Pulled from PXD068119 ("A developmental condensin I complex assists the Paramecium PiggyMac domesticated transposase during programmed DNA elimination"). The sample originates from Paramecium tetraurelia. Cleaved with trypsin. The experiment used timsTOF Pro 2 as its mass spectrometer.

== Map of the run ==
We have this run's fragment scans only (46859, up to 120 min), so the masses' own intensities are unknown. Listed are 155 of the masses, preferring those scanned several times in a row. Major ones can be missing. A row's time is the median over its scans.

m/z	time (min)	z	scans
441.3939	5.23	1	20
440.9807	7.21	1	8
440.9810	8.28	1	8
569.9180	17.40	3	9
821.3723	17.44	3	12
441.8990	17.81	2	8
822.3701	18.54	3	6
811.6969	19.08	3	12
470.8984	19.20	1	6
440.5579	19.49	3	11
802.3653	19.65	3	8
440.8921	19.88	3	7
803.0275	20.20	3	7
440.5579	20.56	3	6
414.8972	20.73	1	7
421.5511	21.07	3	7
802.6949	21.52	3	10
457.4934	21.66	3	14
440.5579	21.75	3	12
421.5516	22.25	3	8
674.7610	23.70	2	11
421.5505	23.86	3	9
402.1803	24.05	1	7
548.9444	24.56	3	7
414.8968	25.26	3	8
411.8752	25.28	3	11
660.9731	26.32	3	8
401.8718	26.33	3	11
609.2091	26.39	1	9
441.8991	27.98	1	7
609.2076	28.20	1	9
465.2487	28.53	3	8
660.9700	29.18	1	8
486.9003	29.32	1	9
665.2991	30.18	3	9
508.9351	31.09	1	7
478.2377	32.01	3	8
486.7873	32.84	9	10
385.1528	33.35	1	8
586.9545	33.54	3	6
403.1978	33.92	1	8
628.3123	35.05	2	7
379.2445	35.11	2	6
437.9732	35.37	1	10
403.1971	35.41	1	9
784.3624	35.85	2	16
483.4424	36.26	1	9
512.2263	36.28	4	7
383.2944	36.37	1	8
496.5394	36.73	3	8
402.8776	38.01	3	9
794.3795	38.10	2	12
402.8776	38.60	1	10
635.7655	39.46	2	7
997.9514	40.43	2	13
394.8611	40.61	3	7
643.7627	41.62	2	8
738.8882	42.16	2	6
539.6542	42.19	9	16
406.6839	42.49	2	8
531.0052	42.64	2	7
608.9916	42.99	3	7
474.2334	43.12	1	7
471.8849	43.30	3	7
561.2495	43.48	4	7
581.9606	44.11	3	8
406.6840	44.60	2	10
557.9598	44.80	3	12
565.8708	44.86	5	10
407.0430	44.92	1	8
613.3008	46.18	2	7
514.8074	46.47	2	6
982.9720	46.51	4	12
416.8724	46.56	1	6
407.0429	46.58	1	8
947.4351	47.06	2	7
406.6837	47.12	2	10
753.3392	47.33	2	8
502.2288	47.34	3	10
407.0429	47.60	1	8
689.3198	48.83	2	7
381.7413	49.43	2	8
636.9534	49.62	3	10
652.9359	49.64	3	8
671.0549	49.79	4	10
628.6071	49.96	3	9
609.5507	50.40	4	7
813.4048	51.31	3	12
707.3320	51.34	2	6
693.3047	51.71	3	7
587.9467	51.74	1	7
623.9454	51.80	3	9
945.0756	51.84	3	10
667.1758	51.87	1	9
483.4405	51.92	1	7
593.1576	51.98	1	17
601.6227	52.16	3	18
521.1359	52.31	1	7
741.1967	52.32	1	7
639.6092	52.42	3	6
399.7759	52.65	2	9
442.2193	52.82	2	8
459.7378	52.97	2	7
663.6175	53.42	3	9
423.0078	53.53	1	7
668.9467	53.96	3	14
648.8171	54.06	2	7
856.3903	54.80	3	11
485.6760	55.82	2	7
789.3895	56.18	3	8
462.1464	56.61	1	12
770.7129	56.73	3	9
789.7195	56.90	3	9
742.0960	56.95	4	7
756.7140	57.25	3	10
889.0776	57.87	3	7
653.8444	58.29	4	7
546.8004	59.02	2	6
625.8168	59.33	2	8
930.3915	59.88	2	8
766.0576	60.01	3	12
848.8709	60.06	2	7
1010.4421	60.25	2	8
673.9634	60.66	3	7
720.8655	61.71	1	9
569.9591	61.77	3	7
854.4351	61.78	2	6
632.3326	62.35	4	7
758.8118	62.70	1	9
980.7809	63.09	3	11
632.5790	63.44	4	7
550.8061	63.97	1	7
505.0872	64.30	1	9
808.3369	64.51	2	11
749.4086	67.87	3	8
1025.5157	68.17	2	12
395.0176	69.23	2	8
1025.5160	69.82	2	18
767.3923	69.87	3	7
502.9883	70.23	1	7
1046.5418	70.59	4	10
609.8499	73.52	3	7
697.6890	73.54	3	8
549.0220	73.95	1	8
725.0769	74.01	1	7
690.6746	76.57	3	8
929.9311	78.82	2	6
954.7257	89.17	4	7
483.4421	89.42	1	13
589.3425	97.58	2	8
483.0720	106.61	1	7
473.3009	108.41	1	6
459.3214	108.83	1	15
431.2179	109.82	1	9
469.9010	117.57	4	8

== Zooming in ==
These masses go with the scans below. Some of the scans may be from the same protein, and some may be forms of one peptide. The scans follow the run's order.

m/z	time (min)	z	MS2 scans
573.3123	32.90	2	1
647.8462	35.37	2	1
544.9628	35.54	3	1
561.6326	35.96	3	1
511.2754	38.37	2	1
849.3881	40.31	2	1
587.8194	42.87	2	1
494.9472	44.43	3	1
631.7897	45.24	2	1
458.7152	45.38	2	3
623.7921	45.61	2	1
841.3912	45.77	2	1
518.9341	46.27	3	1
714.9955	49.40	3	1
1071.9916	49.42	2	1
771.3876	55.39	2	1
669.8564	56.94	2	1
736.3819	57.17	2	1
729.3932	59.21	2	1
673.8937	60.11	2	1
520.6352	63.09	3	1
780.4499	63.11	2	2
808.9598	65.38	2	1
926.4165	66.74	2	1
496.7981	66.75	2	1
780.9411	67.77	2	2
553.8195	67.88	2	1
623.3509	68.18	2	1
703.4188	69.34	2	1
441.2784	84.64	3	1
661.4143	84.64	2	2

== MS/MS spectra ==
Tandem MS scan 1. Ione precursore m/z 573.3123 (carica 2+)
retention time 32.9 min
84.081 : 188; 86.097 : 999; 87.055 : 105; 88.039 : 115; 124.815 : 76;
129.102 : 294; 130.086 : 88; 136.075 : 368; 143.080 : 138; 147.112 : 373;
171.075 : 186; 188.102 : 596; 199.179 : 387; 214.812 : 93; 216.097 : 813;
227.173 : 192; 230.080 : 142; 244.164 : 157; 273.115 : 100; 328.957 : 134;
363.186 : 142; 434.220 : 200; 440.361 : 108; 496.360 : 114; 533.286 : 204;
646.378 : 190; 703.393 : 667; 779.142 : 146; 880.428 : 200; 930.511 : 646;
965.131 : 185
Best candidate: NTGGLGIVASEK (near certain, 99%)
From: Succinate--CoA ligase [ADP-forming] subunit beta, mitochondrial (GSPATT00017703001, A0DJZ2)
Ion assignments:
immonium K-NH3	84.08
immonium L/I	86.10
a1	87.06
y1-H2O	129.10
y1-NH3	130.09
y1	147.11
a2	188.10
b2	216.10
b3	273.12
y3	363.19
y4	434.22
y5	533.29
y6	646.38
y7	703.39
y10	930.51

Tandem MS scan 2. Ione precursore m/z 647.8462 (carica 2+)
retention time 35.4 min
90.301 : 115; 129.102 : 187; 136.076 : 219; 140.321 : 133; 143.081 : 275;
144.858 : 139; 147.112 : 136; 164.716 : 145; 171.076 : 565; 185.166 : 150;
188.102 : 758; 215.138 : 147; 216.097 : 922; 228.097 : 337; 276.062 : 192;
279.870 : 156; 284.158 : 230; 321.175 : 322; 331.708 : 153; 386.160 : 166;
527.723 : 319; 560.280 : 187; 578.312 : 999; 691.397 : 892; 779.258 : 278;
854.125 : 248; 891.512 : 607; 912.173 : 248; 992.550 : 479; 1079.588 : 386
Best candidate: NTSTSIIGTVSSK (near certain, 99%)
From: Sec16 Sec23-binding domain-containing protein (GSPATT00038907001, A0CRZ0)
Ion assignments:
y1-H2O	129.10
y1	147.11
a2	188.10
b2	216.10
y3	321.18
y6	578.31
y7	691.40
y9	891.51
y10	992.55
y11	1079.59

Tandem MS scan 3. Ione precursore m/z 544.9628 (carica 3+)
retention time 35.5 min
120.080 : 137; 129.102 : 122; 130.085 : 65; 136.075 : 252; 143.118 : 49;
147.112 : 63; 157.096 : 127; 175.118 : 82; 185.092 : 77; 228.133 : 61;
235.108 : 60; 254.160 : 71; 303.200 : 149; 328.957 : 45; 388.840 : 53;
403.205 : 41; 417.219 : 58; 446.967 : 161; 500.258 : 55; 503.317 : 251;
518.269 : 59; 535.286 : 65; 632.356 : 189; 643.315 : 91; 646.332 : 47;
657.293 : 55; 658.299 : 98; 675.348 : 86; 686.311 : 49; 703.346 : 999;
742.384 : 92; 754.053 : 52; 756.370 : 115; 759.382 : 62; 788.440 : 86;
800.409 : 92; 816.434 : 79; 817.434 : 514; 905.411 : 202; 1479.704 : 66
Best candidate: RPYTQGLNAESIGVK (near certain, 99%)
From: Dihydrolipoyl dehydrogenase (GSPATT00025706001, A0EDJ6)
Ion assignments:
y1-H2O	129.10
y1-NH3	130.09
immonium Y	136.08
y1	147.11
int(GV)	157.10
int(LN)	228.13
b2	254.16
y3	303.20
b3	417.22
b4-H2O	500.26
y5	503.32
b4	518.27
y6	632.36
b5	646.33
a6	675.35
b6-NH3	686.31
b6	703.35
a7	788.44
y8-NH3	800.41
b7	816.43
y8	817.43

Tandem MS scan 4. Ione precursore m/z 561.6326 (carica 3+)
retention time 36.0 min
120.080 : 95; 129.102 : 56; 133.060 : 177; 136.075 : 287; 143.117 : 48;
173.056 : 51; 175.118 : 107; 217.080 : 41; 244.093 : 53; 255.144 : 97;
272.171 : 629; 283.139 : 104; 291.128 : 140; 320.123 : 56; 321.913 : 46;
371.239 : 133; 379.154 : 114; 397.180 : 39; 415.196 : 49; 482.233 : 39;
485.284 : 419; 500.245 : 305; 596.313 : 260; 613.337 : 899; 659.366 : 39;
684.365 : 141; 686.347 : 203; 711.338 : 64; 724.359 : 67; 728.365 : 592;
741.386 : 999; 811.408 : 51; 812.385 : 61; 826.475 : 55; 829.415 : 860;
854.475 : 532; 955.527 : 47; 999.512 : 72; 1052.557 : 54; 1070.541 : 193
Best candidate: KGANEIAGLTDQNVPR (near certain, 99%)
From: 40S ribosomal protein S6 (GSPATT00010503001, A0CU37)
Ion assignments:
b3-H2O^2	120.08
y1	175.12
int(TD)	217.08
int(NE)	244.09
y2-NH3	255.14
y2	272.17
y3	371.24
b5-H2O	482.23
y4	485.28
b5	500.25
b6-NH3	596.31
b6	613.34
b7	684.37
y6-NH3	711.34
b8-NH3	724.36
y6	728.37
b8	741.39
y7-H2O	811.41
y7-NH3	812.39
a9	826.48
y7	829.42
b9	854.48
b10	955.53
y9	999.51
b11	1070.54

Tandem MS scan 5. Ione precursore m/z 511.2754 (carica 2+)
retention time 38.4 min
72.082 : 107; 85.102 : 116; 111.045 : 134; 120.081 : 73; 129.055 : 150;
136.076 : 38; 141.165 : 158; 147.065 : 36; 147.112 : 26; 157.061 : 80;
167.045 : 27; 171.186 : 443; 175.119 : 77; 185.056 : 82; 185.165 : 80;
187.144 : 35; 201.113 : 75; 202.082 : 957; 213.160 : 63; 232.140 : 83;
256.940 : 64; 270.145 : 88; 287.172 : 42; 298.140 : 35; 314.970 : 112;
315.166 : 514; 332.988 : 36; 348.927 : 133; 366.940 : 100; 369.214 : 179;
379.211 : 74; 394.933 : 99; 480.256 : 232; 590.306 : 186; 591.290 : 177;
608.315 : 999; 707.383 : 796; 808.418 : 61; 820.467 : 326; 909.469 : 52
Best candidate: SNLVQTFGR (near certain, 99%)
From: 40S ribosomal protein S16 (GSPATT00002153001, A0DG58)
Ion assignments:
immonium V	72.08
immonium F	120.08
y1	175.12
b2-NH3	185.06
int(LV-CO)	185.17
b2	202.08
int(LV)	213.16
y2	232.14
a3	287.17
b3-NH3	298.14
b3	315.17
y3	379.21
y4	480.26
y5-H2O	590.31
y5-NH3	591.29
y5	608.32
y6	707.38
y7	820.47

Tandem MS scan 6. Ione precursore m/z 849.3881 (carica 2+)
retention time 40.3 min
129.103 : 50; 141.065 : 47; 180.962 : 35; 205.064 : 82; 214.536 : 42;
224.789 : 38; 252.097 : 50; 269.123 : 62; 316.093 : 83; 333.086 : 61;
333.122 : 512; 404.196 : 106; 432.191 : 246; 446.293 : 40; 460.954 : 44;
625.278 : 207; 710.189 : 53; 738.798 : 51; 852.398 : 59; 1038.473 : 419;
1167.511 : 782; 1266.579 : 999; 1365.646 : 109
Best candidate: M(ox)GQVVEADNLGEEYK (near certain, 99%)
From: 40S ribosomal protein S6 (GSPATT00010503001, A0CU37)
Ion assignments:
y1-H2O	129.10
b2-CH4SO	141.07
b2	205.06
b3-CH4SO	269.12
b3-NH3	316.09
b3	333.12
a4	404.20
b4	432.19
y5	625.28
y7	852.40
y9	1038.47
y10	1167.51
y11	1266.58
y12	1365.65

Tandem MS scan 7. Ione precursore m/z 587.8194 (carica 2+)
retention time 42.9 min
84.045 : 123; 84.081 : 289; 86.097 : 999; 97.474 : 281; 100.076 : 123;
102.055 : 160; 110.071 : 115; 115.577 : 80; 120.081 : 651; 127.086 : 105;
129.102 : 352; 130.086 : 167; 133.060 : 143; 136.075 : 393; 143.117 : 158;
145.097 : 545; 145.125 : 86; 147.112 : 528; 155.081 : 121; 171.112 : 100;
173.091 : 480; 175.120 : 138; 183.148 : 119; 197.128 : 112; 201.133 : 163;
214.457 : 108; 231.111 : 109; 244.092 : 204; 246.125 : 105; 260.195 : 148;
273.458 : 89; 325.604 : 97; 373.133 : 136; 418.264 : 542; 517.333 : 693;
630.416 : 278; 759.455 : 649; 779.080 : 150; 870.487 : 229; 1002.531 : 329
Best candidate: ATDQEIVSALK (near certain, 99%)
From: Succinate--CoA ligase [ADP-forming] subunit beta, mitochondrial (GSPATT00017703001, A0DJZ2)
Ion assignments:
immonium E-H2O	84.05
immonium K-NH3	84.08
immonium L/I	86.10
immonium E	102.06
y1-H2O	129.10
y1-NH3	130.09
a2	145.10
y1	147.11
b2-H2O	155.08
b2	173.09
int(DQ)	244.09
y2	260.20
int(DQE)	373.13
y4	418.26
y5	517.33
y6	630.42
y7	759.46
y8-NH3	870.49
y9	1002.53

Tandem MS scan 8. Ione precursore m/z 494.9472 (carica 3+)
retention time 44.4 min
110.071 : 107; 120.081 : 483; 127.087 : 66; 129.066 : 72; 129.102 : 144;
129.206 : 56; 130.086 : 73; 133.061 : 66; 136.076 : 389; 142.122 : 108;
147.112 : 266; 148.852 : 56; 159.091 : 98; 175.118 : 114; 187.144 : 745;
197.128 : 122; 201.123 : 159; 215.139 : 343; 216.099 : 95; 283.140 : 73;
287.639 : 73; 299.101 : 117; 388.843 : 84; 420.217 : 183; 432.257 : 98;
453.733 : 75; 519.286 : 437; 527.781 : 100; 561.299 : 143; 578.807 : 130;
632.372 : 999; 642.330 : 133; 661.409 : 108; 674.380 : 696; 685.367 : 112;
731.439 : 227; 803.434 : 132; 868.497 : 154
Best candidate: ITLTADHVLVSTGR (near certain, 99%)
From: Dihydrolipoyl dehydrogenase (GSPATT00025706001, A0EDJ6)
Ion assignments:
immonium H	110.07
y1	175.12
a2	187.14
b2-H2O	197.13
b2	215.14
y4	420.22
y5	519.29
y10^2	527.78
y6	632.37
y13^2	685.37
y7	731.44
y8	868.50

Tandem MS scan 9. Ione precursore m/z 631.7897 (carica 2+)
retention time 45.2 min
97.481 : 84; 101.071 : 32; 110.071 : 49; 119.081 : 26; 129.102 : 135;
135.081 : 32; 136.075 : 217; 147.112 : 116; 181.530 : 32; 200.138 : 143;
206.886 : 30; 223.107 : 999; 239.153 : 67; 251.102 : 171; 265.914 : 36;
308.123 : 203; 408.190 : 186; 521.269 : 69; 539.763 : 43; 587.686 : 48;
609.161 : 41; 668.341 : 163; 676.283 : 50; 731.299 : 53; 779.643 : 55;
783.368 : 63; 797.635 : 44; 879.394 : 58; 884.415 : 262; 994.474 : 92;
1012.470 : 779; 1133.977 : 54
Best candidate: SYGATDFIC(cam)TK (near certain, 99%)
From: a variant or close relative of Enoyl reductase (ER) domain-containing protein (GSPATT00010437001, A0CTT6)
Ion assignments:
y1-H2O	129.10
immonium Y	136.08
y1	147.11
a2	223.11
b2	251.10
b3	308.12
y3	408.19
y4	521.27
y5	668.34
y6	783.37
y7	884.42
y9	1012.47

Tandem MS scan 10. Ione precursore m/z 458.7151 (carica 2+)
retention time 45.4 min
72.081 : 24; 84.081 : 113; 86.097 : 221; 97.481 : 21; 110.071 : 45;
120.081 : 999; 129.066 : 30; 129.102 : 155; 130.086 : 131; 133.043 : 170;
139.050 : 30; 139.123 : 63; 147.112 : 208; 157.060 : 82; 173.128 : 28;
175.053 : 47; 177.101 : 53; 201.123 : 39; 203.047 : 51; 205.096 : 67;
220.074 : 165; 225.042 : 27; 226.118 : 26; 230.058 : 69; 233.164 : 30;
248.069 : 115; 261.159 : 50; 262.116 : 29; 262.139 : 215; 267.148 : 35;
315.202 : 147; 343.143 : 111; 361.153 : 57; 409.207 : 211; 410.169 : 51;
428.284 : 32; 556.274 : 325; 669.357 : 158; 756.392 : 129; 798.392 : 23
Best candidate: C(cam)SIFFDK (near certain, 99%)
From: 40S ribosomal protein S6 (GSPATT00010503001, A0CU37)
Ion assignments:
immonium K-NH3	84.08
immonium L/I	86.10
immonium F	120.08
y1-H2O	129.10
y1-NH3	130.09
a1	133.04
y1	147.11
int(SI-CO)	173.13
int(SI)	201.12
a2	220.07
b2-H2O	230.06
int(IF-CO)	233.16
b2	248.07
int(IF)	261.16
y2	262.14
b3-H2O	343.14
b3	361.15
y3	409.21
int(FFD)	410.17
y4	556.27
y5	669.36
y6	756.39

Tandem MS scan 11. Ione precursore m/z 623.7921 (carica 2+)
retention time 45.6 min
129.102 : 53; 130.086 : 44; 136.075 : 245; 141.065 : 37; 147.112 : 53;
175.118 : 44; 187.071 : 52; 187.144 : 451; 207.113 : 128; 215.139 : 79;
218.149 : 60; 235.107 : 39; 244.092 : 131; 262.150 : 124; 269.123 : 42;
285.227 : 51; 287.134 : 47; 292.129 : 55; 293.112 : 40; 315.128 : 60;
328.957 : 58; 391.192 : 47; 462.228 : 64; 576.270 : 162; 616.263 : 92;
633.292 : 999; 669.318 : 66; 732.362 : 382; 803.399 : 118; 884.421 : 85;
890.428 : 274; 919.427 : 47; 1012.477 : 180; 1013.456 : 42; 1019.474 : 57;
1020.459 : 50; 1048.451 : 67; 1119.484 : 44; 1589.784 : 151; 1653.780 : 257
Best candidate: AYGATDFIC(cam)TK (very likely, 90%)
From: Enoyl reductase (ER) domain-containing protein (GSPATT00010437001, A0CTT6)
Ion assignments:
y1-H2O	129.10
y1-NH3	130.09
immonium Y	136.08
y1	147.11
a2	207.11
b2	235.11
b3	292.13
y7	884.42
y9	1012.48

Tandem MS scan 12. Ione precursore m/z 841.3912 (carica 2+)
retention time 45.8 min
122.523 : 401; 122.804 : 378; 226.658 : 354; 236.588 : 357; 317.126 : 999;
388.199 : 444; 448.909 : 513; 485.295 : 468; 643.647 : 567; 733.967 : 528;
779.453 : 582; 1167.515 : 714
Best candidate: MGQVVEADNLGEEYK (toss-up, 60%)
From: 40S ribosomal protein S6 (GSPATT00010503001, A0CU37), if the peptide is right
Ion assignments:
b3	317.13
y10	1167.52

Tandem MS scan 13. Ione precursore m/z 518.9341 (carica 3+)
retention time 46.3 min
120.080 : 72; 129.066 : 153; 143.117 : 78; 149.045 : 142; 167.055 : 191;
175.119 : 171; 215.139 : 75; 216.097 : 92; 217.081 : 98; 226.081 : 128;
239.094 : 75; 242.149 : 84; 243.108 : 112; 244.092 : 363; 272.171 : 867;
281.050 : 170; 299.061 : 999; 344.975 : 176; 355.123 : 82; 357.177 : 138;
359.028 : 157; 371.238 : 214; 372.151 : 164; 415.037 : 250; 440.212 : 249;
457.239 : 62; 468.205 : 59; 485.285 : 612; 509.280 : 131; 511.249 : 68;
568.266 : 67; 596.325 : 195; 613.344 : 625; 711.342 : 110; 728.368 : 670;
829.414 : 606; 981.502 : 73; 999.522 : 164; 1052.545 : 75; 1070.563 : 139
Relative to scan 4, the neutral mass is about 128.10 Da lighter. The peaks in common include that scan's y1, y2, y3, y4, y6, y7 and y9. Shifted by that mass: scan 4's b5 to 372.15 (b4 here).
Best candidate: GANEIAGLTDQNVPR (near certain, 99%)
From: 40S ribosomal protein S6 (GSPATT00010503001, A0CU37)
Ion assignments:
b2	129.07
y1	175.12
int(LT)	215.14
int(NE-CO)	216.10
int(TD)	217.08
b3-NH3	226.08
int(IAG)	242.15
b3	243.11
int(NE)	244.09
y2	272.17
b4-NH3	355.12
int(NEI)	357.18
y3	371.24
b4	372.15
b5-NH3	468.21
y4	485.29
y5	613.34
y6-NH3	711.34
y6	728.37
y7	829.41
y9-H2O	981.50
y9	999.52
y10-H2O	1052.55
y10	1070.56

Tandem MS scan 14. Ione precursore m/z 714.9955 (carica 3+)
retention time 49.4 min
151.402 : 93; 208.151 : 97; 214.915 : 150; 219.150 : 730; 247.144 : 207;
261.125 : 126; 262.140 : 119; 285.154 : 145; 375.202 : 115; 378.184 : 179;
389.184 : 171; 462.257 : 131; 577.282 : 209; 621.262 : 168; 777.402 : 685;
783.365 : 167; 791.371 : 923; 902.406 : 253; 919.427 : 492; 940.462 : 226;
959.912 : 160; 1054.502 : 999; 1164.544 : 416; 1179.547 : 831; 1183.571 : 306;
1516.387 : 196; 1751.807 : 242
Best candidate: NGLTTQDAYPYQAVDQAC(cam)K (very likely, 90%)
From: cathepsin L (GSPATT00001018001, A0CKI7)
Ion assignments:
b3	285.15
y3	378.18
int(PYQ)	389.18
y5	621.26
b8-H2O	783.37
y7	791.37
y8-NH3	902.41
y8	919.43
y10	1179.55
Probable co-eluting peptide: FVQNYSIDSIDK (2+, m/z 714.85): b2 247.14, y2 262.14, b3 375.20, y4 462.26, y5 577.28, y7 777.40, y8 940.46, y9 1054.50

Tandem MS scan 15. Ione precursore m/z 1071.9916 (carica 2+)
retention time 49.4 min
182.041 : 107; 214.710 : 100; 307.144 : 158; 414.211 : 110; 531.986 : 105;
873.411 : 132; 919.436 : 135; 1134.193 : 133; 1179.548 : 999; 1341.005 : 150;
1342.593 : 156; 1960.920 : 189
Best candidate: NGLTTQDAYPYQAVDQAC(cam)K (toss-up, 60%)
From: cathepsin L (GSPATT00001018001, A0CKI7), if the peptide is right
Ion assignments:
y2	307.14
y8	919.44
y10	1179.55
y11	1342.59

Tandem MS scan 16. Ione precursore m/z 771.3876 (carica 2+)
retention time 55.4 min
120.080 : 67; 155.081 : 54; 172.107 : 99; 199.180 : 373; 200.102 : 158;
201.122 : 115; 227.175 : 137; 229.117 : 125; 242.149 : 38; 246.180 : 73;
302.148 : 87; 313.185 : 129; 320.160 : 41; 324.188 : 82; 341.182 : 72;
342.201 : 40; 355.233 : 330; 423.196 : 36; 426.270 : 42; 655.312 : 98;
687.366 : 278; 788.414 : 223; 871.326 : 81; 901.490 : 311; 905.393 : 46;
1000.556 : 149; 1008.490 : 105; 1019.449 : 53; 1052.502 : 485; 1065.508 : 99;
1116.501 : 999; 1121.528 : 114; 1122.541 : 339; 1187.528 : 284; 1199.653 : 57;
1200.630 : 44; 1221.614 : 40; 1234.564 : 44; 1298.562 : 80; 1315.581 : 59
Best candidate: LIQAPNSYFM(ox)DVK (near certain, 99%)
From: 40S ribosomal protein S27 (GSPATT00014084001, A0BEL6)
Ion assignments:
immonium F	120.08
int(QA-CO)	172.11
a2	199.18
int(QA)	200.10
b2	227.18
int(IQ)	242.15
y2	246.18
int(IQA)	313.19
b3	355.23
b4	426.27
y5	655.31
y8	1019.45
y9-CH4SO	1052.50
y9	1116.50
y10	1187.53
y11-NH3	1298.56
y11	1315.58
Probable co-eluting peptide: EVLAQVITPVQDTK (2+, m/z 770.93): b2 229.12, b3 342.20, y6 687.37, y7 788.41, y8 901.49, y11 1199.65

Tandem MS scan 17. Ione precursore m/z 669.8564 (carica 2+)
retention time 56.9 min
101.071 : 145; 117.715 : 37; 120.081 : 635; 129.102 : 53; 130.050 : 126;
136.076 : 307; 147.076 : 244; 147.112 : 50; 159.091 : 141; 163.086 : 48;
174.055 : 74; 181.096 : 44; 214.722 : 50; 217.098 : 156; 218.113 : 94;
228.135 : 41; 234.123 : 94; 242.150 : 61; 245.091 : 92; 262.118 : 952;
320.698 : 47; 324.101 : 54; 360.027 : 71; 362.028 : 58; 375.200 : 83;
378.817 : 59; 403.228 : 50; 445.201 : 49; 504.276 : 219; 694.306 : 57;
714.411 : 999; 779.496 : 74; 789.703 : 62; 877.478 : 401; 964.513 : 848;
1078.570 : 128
Best candidate: FNISYPLTGAQK (near certain, 99%)
From: 40S ribosomal protein S6 (GSPATT00010503001, A0CU37)
Ion assignments:
immonium Q	101.07
immonium F	120.08
y1-H2O	129.10
immonium Y	136.08
y1	147.11
int(NI)	228.14
a2	234.12
b2-NH3	245.09
b2	262.12
b3	375.20
y4	403.23
b4-NH3	445.20
y5	504.28
y7	714.41
y8	877.48
y9	964.51

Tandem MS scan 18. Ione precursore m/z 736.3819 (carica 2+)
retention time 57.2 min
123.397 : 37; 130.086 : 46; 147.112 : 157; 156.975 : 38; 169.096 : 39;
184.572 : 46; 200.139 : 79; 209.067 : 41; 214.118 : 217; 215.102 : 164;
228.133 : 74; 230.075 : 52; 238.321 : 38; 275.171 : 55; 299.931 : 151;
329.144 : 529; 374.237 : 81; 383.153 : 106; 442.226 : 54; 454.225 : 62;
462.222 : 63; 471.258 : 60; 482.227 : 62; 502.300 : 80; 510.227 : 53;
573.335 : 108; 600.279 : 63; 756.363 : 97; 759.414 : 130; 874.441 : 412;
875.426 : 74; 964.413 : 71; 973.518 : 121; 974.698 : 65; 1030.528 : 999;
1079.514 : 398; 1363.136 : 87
Best candidate: VDNLGVDWAQVQK (near certain, 99%)
From: Dihydrolipoyl dehydrogenase (GSPATT00025706001, A0EDJ6)
Ion assignments:
y1-NH3	130.09
y1	147.11
int(NL-CO)	200.14
b2	215.10
int(NL)	228.13
int(DN)	230.08
y2	275.17
b3	329.14
y3	374.24
b4	442.23
b5-NH3	482.23
y4	502.30
y5	573.34
y6	759.41
y7	874.44
y9	1030.53

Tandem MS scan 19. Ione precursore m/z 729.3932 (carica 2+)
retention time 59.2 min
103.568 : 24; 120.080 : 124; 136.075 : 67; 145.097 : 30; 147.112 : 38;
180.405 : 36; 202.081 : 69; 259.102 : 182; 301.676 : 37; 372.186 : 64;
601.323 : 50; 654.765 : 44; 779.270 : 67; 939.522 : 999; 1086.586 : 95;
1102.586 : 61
Best candidate: NSGLFPAVAPTVER (very likely, 90%)
From: Uncharacterized protein (GSPATT00017128001, A0DI90)
Ion assignments:
immonium F	120.08
b2	202.08
b3	259.10
b4	372.19
y5	601.32
y9	939.52
y10	1086.59

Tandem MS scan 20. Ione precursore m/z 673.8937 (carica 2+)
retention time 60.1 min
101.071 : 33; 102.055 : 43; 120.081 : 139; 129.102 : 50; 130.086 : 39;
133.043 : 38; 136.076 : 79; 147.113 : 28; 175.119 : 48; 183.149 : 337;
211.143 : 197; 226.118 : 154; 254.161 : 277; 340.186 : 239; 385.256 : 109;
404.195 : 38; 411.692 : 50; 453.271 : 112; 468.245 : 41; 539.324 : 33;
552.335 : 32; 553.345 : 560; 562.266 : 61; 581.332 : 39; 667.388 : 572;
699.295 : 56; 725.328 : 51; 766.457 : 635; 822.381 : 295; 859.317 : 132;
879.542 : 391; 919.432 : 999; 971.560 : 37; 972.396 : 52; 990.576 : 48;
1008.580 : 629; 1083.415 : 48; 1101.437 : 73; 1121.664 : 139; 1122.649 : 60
Best candidate: GAPIELVNPAPLR (near certain, 99%)
From: 40S ribosomal protein S16 (GSPATT00002153001, A0DG58)
Ion assignments:
a2	101.07
immonium E	102.06
y1	175.12
int(PI-CO)	183.15
int(PI)	211.14
b3	226.12
int(PIE)	340.19
y3	385.26
int(PIEL)	453.27
b5	468.25
y10-H2O^2	552.34
y5	553.35
b6	581.33
y6	667.39
y7	766.46
y8	879.54
y9-H2O	990.58
y9	1008.58
y10	1121.66

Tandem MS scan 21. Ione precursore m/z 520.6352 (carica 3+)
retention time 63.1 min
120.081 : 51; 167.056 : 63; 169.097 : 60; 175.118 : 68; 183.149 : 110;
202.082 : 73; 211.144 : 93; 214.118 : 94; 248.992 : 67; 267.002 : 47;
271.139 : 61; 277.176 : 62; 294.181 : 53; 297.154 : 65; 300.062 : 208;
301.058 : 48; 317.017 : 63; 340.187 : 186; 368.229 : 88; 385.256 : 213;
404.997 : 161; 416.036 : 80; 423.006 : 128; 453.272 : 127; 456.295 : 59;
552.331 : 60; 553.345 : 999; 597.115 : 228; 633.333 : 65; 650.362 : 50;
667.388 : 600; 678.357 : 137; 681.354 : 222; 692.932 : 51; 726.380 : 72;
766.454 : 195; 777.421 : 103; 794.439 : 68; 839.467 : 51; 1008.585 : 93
Relative to scan 20, this peptide measures about 213.11 Da heavier. Shared peaks include scan 20's y1, y3, y5, y6, y7 and y9. Moved by the same mass: scan 20's b5 to 681.35 (b7 here), b6 to 794.44 (b8 here).
Best candidate: VNGAPIELVNPAPLR (near certain, 99%)
From: 40S ribosomal protein S16 (GSPATT00002153001, A0DG58)
Ion assignments:
int(AP)	169.10
y1	175.12
int(PI-CO)	183.15
int(PI)	211.14
b2	214.12
b3	271.14
y5^2	277.18
int(PIE)	340.19
y3-NH3	368.23
y3	385.26
int(PIEL)	453.27
y4	456.30
y10-H2O^2	552.33
y5	553.35
y6-NH3	650.36
y6	667.39
b7	681.35
y7	766.45
b8	794.44
y9	1008.59

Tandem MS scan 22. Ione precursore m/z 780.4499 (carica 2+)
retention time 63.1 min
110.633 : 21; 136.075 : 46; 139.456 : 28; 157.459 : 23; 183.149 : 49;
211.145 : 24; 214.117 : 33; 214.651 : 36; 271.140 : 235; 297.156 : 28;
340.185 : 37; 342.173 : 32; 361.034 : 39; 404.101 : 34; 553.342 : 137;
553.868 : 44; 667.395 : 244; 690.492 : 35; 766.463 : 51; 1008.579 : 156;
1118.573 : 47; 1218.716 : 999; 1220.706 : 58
The same neutral mass as scan 21, at another charge and at about the same time. Shared peaks include that scan's b2, b3, y5, y6, y7 and y9.
Best candidate: VNGAPIELVNPAPLR (near certain, 99%)
From: 40S ribosomal protein S16 (GSPATT00002153001, A0DG58)
Ion assignments:
int(PI-CO)	183.15
int(PI)	211.15
b2	214.12
b3	271.14
int(PIE)	340.19
b4	342.17
y5	553.34
y6	667.40
y7	766.46
y9	1008.58
y11	1218.72

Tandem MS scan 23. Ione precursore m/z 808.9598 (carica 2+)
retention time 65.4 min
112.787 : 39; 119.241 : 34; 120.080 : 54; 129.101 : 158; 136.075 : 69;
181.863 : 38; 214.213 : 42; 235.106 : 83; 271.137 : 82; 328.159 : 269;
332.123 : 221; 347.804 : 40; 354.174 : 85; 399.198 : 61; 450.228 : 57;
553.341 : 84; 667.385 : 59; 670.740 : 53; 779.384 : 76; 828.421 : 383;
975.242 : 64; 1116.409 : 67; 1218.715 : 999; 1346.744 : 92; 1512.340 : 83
Best candidate: (cam)-VNGAPIELVNPAPLR (toss-up, 40%)
From: 40S ribosomal protein S16 (GSPATT00002153001, A0DG58), if the peptide is right
Ion assignments:
a1	129.10
b2	271.14
b3	328.16
b4	399.20
y5	553.34
y6	667.39
y11	1218.72

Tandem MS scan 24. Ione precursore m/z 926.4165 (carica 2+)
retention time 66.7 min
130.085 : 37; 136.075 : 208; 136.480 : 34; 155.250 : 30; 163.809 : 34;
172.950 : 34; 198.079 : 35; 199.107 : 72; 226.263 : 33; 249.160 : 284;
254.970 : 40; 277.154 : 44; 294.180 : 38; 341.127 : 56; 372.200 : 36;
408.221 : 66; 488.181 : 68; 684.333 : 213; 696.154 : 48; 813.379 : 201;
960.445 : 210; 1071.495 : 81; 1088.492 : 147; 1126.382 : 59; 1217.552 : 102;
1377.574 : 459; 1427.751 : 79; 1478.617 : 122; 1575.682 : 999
Best candidate: IYPTC(cam)EQFEFENFK (near certain, 99%)
From: Enoyl reductase (ER) domain-containing protein (GSPATT00010437001, A0CTT6)
Ion assignments:
y1-NH3	130.09
immonium Y	136.08
int(PT)	199.11
a2	249.16
b2	277.15
y2	294.18
y3	408.22
int(PTC(cam)E)	488.18
y5	684.33
y6	813.38
y7	960.45
y8-NH3	1071.50
y8	1088.49
y9	1217.55
y10	1377.57
y11	1478.62
y12	1575.68

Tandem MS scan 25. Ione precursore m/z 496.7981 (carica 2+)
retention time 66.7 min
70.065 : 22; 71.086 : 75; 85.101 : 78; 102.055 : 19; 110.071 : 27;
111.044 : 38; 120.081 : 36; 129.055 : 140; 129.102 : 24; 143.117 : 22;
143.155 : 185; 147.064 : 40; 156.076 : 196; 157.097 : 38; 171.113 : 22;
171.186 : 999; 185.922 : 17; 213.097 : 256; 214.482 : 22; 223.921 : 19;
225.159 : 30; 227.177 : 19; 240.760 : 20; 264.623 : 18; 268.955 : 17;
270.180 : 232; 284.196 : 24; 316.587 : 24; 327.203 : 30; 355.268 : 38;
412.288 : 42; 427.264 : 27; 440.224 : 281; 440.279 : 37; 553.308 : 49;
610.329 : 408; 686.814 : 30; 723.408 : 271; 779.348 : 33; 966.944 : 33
Best candidate: VGILGIGGLGH (near certain, 99%)
From: Enoyl reductase (ER) domain-containing protein (GSPATT00010437001, A0CTT6)
Ion assignments:
immonium H	110.07
a2	129.10
int(GI-CO)	143.12
y1	156.08
b2	157.10
int(GI)	171.11
y2	213.10
int(IL)	227.18
b3	270.18
int(GIL)	284.20
y5	440.22
y6	553.31
y7	610.33
y8	723.41

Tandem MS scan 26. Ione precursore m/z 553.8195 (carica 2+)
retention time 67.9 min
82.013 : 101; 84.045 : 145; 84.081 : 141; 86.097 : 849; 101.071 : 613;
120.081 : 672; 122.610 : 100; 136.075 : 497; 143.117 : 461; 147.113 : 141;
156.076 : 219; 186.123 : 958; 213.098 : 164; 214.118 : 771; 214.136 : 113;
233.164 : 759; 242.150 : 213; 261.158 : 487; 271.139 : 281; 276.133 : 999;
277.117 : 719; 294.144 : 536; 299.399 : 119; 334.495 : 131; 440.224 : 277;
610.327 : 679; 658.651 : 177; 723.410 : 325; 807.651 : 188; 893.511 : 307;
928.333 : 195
Compared with scan 25, this peptide measures about 114.04 Da heavier. Recurring here: scan 25's y1, y2, y5, y7 and y8. Moved by the same mass: that scan's b2 to 271.14 (b3 here).
Best candidate: NVGILGIGGLGH (near certain, 99%)
From: Enoyl reductase (ER) domain-containing protein (GSPATT00010437001, A0CTT6)
Ion assignments:
immonium L/I	86.10
y1	156.08
a2	186.12
y2	213.10
b2	214.12
b3	271.14
y5	440.22
y7	610.33
y8	723.41
y10	893.51

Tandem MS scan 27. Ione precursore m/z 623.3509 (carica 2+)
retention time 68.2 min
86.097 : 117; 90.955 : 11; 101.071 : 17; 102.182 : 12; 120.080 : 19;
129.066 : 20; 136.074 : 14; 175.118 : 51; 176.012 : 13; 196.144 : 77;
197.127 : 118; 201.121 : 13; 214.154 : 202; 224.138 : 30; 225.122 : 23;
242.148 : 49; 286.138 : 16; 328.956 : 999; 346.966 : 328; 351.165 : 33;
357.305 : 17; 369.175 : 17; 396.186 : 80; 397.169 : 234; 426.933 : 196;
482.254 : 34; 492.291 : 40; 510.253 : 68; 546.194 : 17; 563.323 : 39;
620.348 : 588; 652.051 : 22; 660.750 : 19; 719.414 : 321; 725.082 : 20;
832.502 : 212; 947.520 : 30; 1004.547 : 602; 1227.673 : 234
Best candidate: QIGDLVGAGFIR (near certain, 99%)
From: Enoyl reductase (ER) domain-containing protein (GSPATT00010437001, A0CTT6)
Ion assignments:
immonium L/I	86.10
a1	101.07
immonium F	120.08
int(GA)	129.07
y1	175.12
a2	214.15
b2-H2O	224.14
b2-NH3	225.12
b2	242.15
int(IGD)	286.14
b4-H2O	396.19
b4-NH3	397.17
y4	492.29
b5-NH3	510.25
y5	563.32
y6	620.35
y7	719.41
y8	832.50
y9	947.52
y10	1004.55

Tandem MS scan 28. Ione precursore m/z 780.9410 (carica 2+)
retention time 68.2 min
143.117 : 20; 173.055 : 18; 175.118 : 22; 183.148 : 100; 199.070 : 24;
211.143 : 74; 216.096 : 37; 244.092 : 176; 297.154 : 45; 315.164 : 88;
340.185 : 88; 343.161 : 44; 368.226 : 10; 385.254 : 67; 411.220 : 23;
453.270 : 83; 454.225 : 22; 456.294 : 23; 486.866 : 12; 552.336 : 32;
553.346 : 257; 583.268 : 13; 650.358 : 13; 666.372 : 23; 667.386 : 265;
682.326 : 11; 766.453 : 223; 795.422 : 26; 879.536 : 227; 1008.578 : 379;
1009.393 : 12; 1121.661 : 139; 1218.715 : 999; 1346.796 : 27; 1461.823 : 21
Compared with scan 22, this peptide measures about 0.98 Da heavier. Shared peaks include scan 22's y5, y6, y7, y9 and y11. Moved by the same mass: that scan's b4 to 343.16.
Best candidate: VN(deam)GAPIELVNPAPLR (near certain, 98%)
From: 40S ribosomal protein S16 (GSPATT00002153001, A0DG58)
Ion assignments:
int(N(deam)G)	173.06
y1	175.12
int(PI-CO)	183.15
int(PI)	211.14
int(N(deam)GA)	244.09
a4	315.16
int(PIE)	340.19
b4	343.16
y3-NH3	368.23
y3	385.25
int(APIE)	411.22
int(PIEL)	453.27
y4	456.29
y10-H2O^2	552.34
y5	553.35
y6-NH3	650.36
y6	667.39
y7	766.45
b8	795.42
y8	879.54
y9	1008.58
y10	1121.66
y11	1218.72

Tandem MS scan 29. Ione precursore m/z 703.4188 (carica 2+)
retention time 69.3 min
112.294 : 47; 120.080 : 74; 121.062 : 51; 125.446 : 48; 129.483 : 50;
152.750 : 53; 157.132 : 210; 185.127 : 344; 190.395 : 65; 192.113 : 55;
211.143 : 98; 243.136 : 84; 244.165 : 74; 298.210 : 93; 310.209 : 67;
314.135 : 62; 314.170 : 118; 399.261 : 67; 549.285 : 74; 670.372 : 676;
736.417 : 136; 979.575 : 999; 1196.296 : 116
Best candidate: IAIEPLVPSELPK (very likely, 90%)
From: Tr-type G domain-containing protein (GSPATT00032471001, A0BVQ2)
Ion assignments:
a2	157.13
b2	185.13
int(PL)	211.14
y2	244.17
b3	298.21
int(PLV)	310.21
int(PSE)	314.14
int(AIE)	314.17
y6	670.37
y9	979.58

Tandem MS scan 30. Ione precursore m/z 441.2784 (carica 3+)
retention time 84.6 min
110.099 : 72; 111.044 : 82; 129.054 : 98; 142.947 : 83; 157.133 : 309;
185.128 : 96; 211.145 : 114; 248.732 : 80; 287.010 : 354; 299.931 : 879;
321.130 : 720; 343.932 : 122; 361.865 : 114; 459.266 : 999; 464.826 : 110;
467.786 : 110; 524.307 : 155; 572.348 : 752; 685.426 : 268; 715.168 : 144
Best candidate: ALEPLLLLGQVR (very likely, 90%)
From: 40S ribosomal protein S16 (GSPATT00002153001, A0DG58)
Ion assignments:
a2	157.13
b2	185.13
int(PL)	211.15
y4	459.27
b5	524.31
y5	572.35
y6	685.43

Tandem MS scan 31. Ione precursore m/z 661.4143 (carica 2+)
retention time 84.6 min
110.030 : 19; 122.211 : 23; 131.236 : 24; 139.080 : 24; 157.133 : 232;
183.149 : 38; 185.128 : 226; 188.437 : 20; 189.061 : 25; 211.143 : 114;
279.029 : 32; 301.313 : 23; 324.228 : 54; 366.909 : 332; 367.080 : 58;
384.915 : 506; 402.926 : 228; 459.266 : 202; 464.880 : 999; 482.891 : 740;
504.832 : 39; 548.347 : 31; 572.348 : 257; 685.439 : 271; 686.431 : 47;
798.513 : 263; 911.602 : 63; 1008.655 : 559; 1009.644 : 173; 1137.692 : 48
Same neutral mass as scan 30, at another charge and at about the same time. The peaks in common include scan 30's b2, y4, y5 and y6.
Best candidate: ALEPLLLLGQVR (near certain, 99%)
From: 40S ribosomal protein S16 (GSPATT00002153001, A0DG58)
Ion assignments:
a2	157.13
b2	185.13
int(PLL)	324.23
y4	459.27
y9^2	504.83
y5	572.35
y6	685.44
y7	798.51
y8	911.60
y9	1008.66
y10	1137.69

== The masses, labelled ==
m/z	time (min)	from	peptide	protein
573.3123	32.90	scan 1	NTGGLGIVASEK	Succinate--CoA ligase [ADP-forming] subunit beta, mitochondrial (A0DJZ2)
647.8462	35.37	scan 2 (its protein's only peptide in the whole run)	NTSTSIIGTVSSK	Sec16 Sec23-binding domain-containing protein (A0CRZ0) (rests on one peptide)
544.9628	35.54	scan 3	RPYTQGLNAESIGVK	Dihydrolipoyl dehydrogenase (A0EDJ6)
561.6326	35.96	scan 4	KGANEIAGLTDQNVPR	40S ribosomal protein S6 (A0CU37)
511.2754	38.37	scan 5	SNLVQTFGR	40S ribosomal protein S16 (A0DG58)
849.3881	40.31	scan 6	M(ox)GQVVEADNLGEEYK	40S ribosomal protein S6 (A0CU37)
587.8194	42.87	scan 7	ATDQEIVSALK	Succinate--CoA ligase [ADP-forming] subunit beta, mitochondrial (A0DJZ2)
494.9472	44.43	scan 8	ITLTADHVLVSTGR	Dihydrolipoyl dehydrogenase (A0EDJ6)
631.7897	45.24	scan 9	SYGATDFIC(cam)TK	a variant or close relative of Enoyl reductase (ER) domain-containing protein (A0CTT6)
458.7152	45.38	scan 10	C(cam)SIFFDK	40S ribosomal protein S6 (A0CU37)
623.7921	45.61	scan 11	AYGATDFIC(cam)TK	Enoyl reductase (ER) domain-containing protein (A0CTT6)
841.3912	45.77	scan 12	MGQVVEADNLGEEYK (uncertain)	40S ribosomal protein S6 (A0CU37), if the peptide is right
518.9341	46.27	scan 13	GANEIAGLTDQNVPR	40S ribosomal protein S6 (A0CU37)
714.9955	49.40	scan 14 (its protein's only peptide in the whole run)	NGLTTQDAYPYQAVDQAC(cam)K	cathepsin L (A0CKI7) (rests on one peptide)
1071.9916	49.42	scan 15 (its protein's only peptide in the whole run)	NGLTTQDAYPYQAVDQAC(cam)K (uncertain)	cathepsin L (A0CKI7), if the peptide is right (rests on one peptide)
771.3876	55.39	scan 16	LIQAPNSYFM(ox)DVK	40S ribosomal protein S27 (A0BEL6)
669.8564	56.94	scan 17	FNISYPLTGAQK	40S ribosomal protein S6 (A0CU37)
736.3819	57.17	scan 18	VDNLGVDWAQVQK	Dihydrolipoyl dehydrogenase (A0EDJ6)
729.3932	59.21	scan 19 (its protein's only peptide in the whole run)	NSGLFPAVAPTVER	Uncharacterized protein (A0DI90) (rests on one peptide)
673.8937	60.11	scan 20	GAPIELVNPAPLR	40S ribosomal protein S16 (A0DG58)
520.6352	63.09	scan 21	VNGAPIELVNPAPLR	40S ribosomal protein S16 (A0DG58)
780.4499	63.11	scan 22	VNGAPIELVNPAPLR	40S ribosomal protein S16 (A0DG58)
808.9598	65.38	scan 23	(cam)-VNGAPIELVNPAPLR (only a guess)	40S ribosomal protein S16 (A0DG58), if the peptide is right
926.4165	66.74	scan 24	IYPTC(cam)EQFEFENFK	Enoyl reductase (ER) domain-containing protein (A0CTT6)
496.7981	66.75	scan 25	VGILGIGGLGH	Enoyl reductase (ER) domain-containing protein (A0CTT6)
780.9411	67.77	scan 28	VN(deam)GAPIELVNPAPLR	40S ribosomal protein S16 (A0DG58)
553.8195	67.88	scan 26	NVGILGIGGLGH	Enoyl reductase (ER) domain-containing protein (A0CTT6)
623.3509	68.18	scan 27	QIGDLVGAGFIR	Enoyl reductase (ER) domain-containing protein (A0CTT6)
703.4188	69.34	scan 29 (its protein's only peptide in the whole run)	IAIEPLVPSELPK	Tr-type G domain-containing protein (A0BVQ2) (rests on one peptide)
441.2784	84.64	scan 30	ALEPLLLLGQVR	40S ribosomal protein S16 (A0DG58)
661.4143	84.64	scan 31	ALEPLLLLGQVR	40S ribosomal protein S16 (A0DG58)

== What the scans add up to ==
- Scans 1 and 7: 2 peptides of Succinate--CoA ligase [ADP-forming] subunit beta, mitochondrial (GSPATT00017703001, A0DJZ2). These scans cover residues 144-155 and 320-330 of its 429 residues.
- Scans 3, 8 and 18: 3 peptides of Dihydrolipoyl dehydrogenase (GSPATT00025706001, A0EDJ6). These scans cover residues 95-107 and 282-310 of its 488 residues.
- Scans 4, 6, 10, 13 and 17: 5 peptides of 40S ribosomal protein S6 (GSPATT00010503001, A0CU37). These scans cover residues 3-14, 24-30, 32-46 and 116-131 of its 315 residues. Scan 12 may belong here too.
- Scans 5, 20, 21, 22, 28, 30 and 31: 4 peptides of 40S ribosomal protein S16 (GSPATT00002153001, A0DG58). These scans cover residues 8-16, 35-49 and 52-63 of its 147 residues. Scan 23 may belong here too.
- Scans 9, 11, 24, 25, 26 and 27: 6 peptides of Enoyl reductase (ER) domain-containing protein (GSPATT00010437001, A0CTT6) or of its close relatives.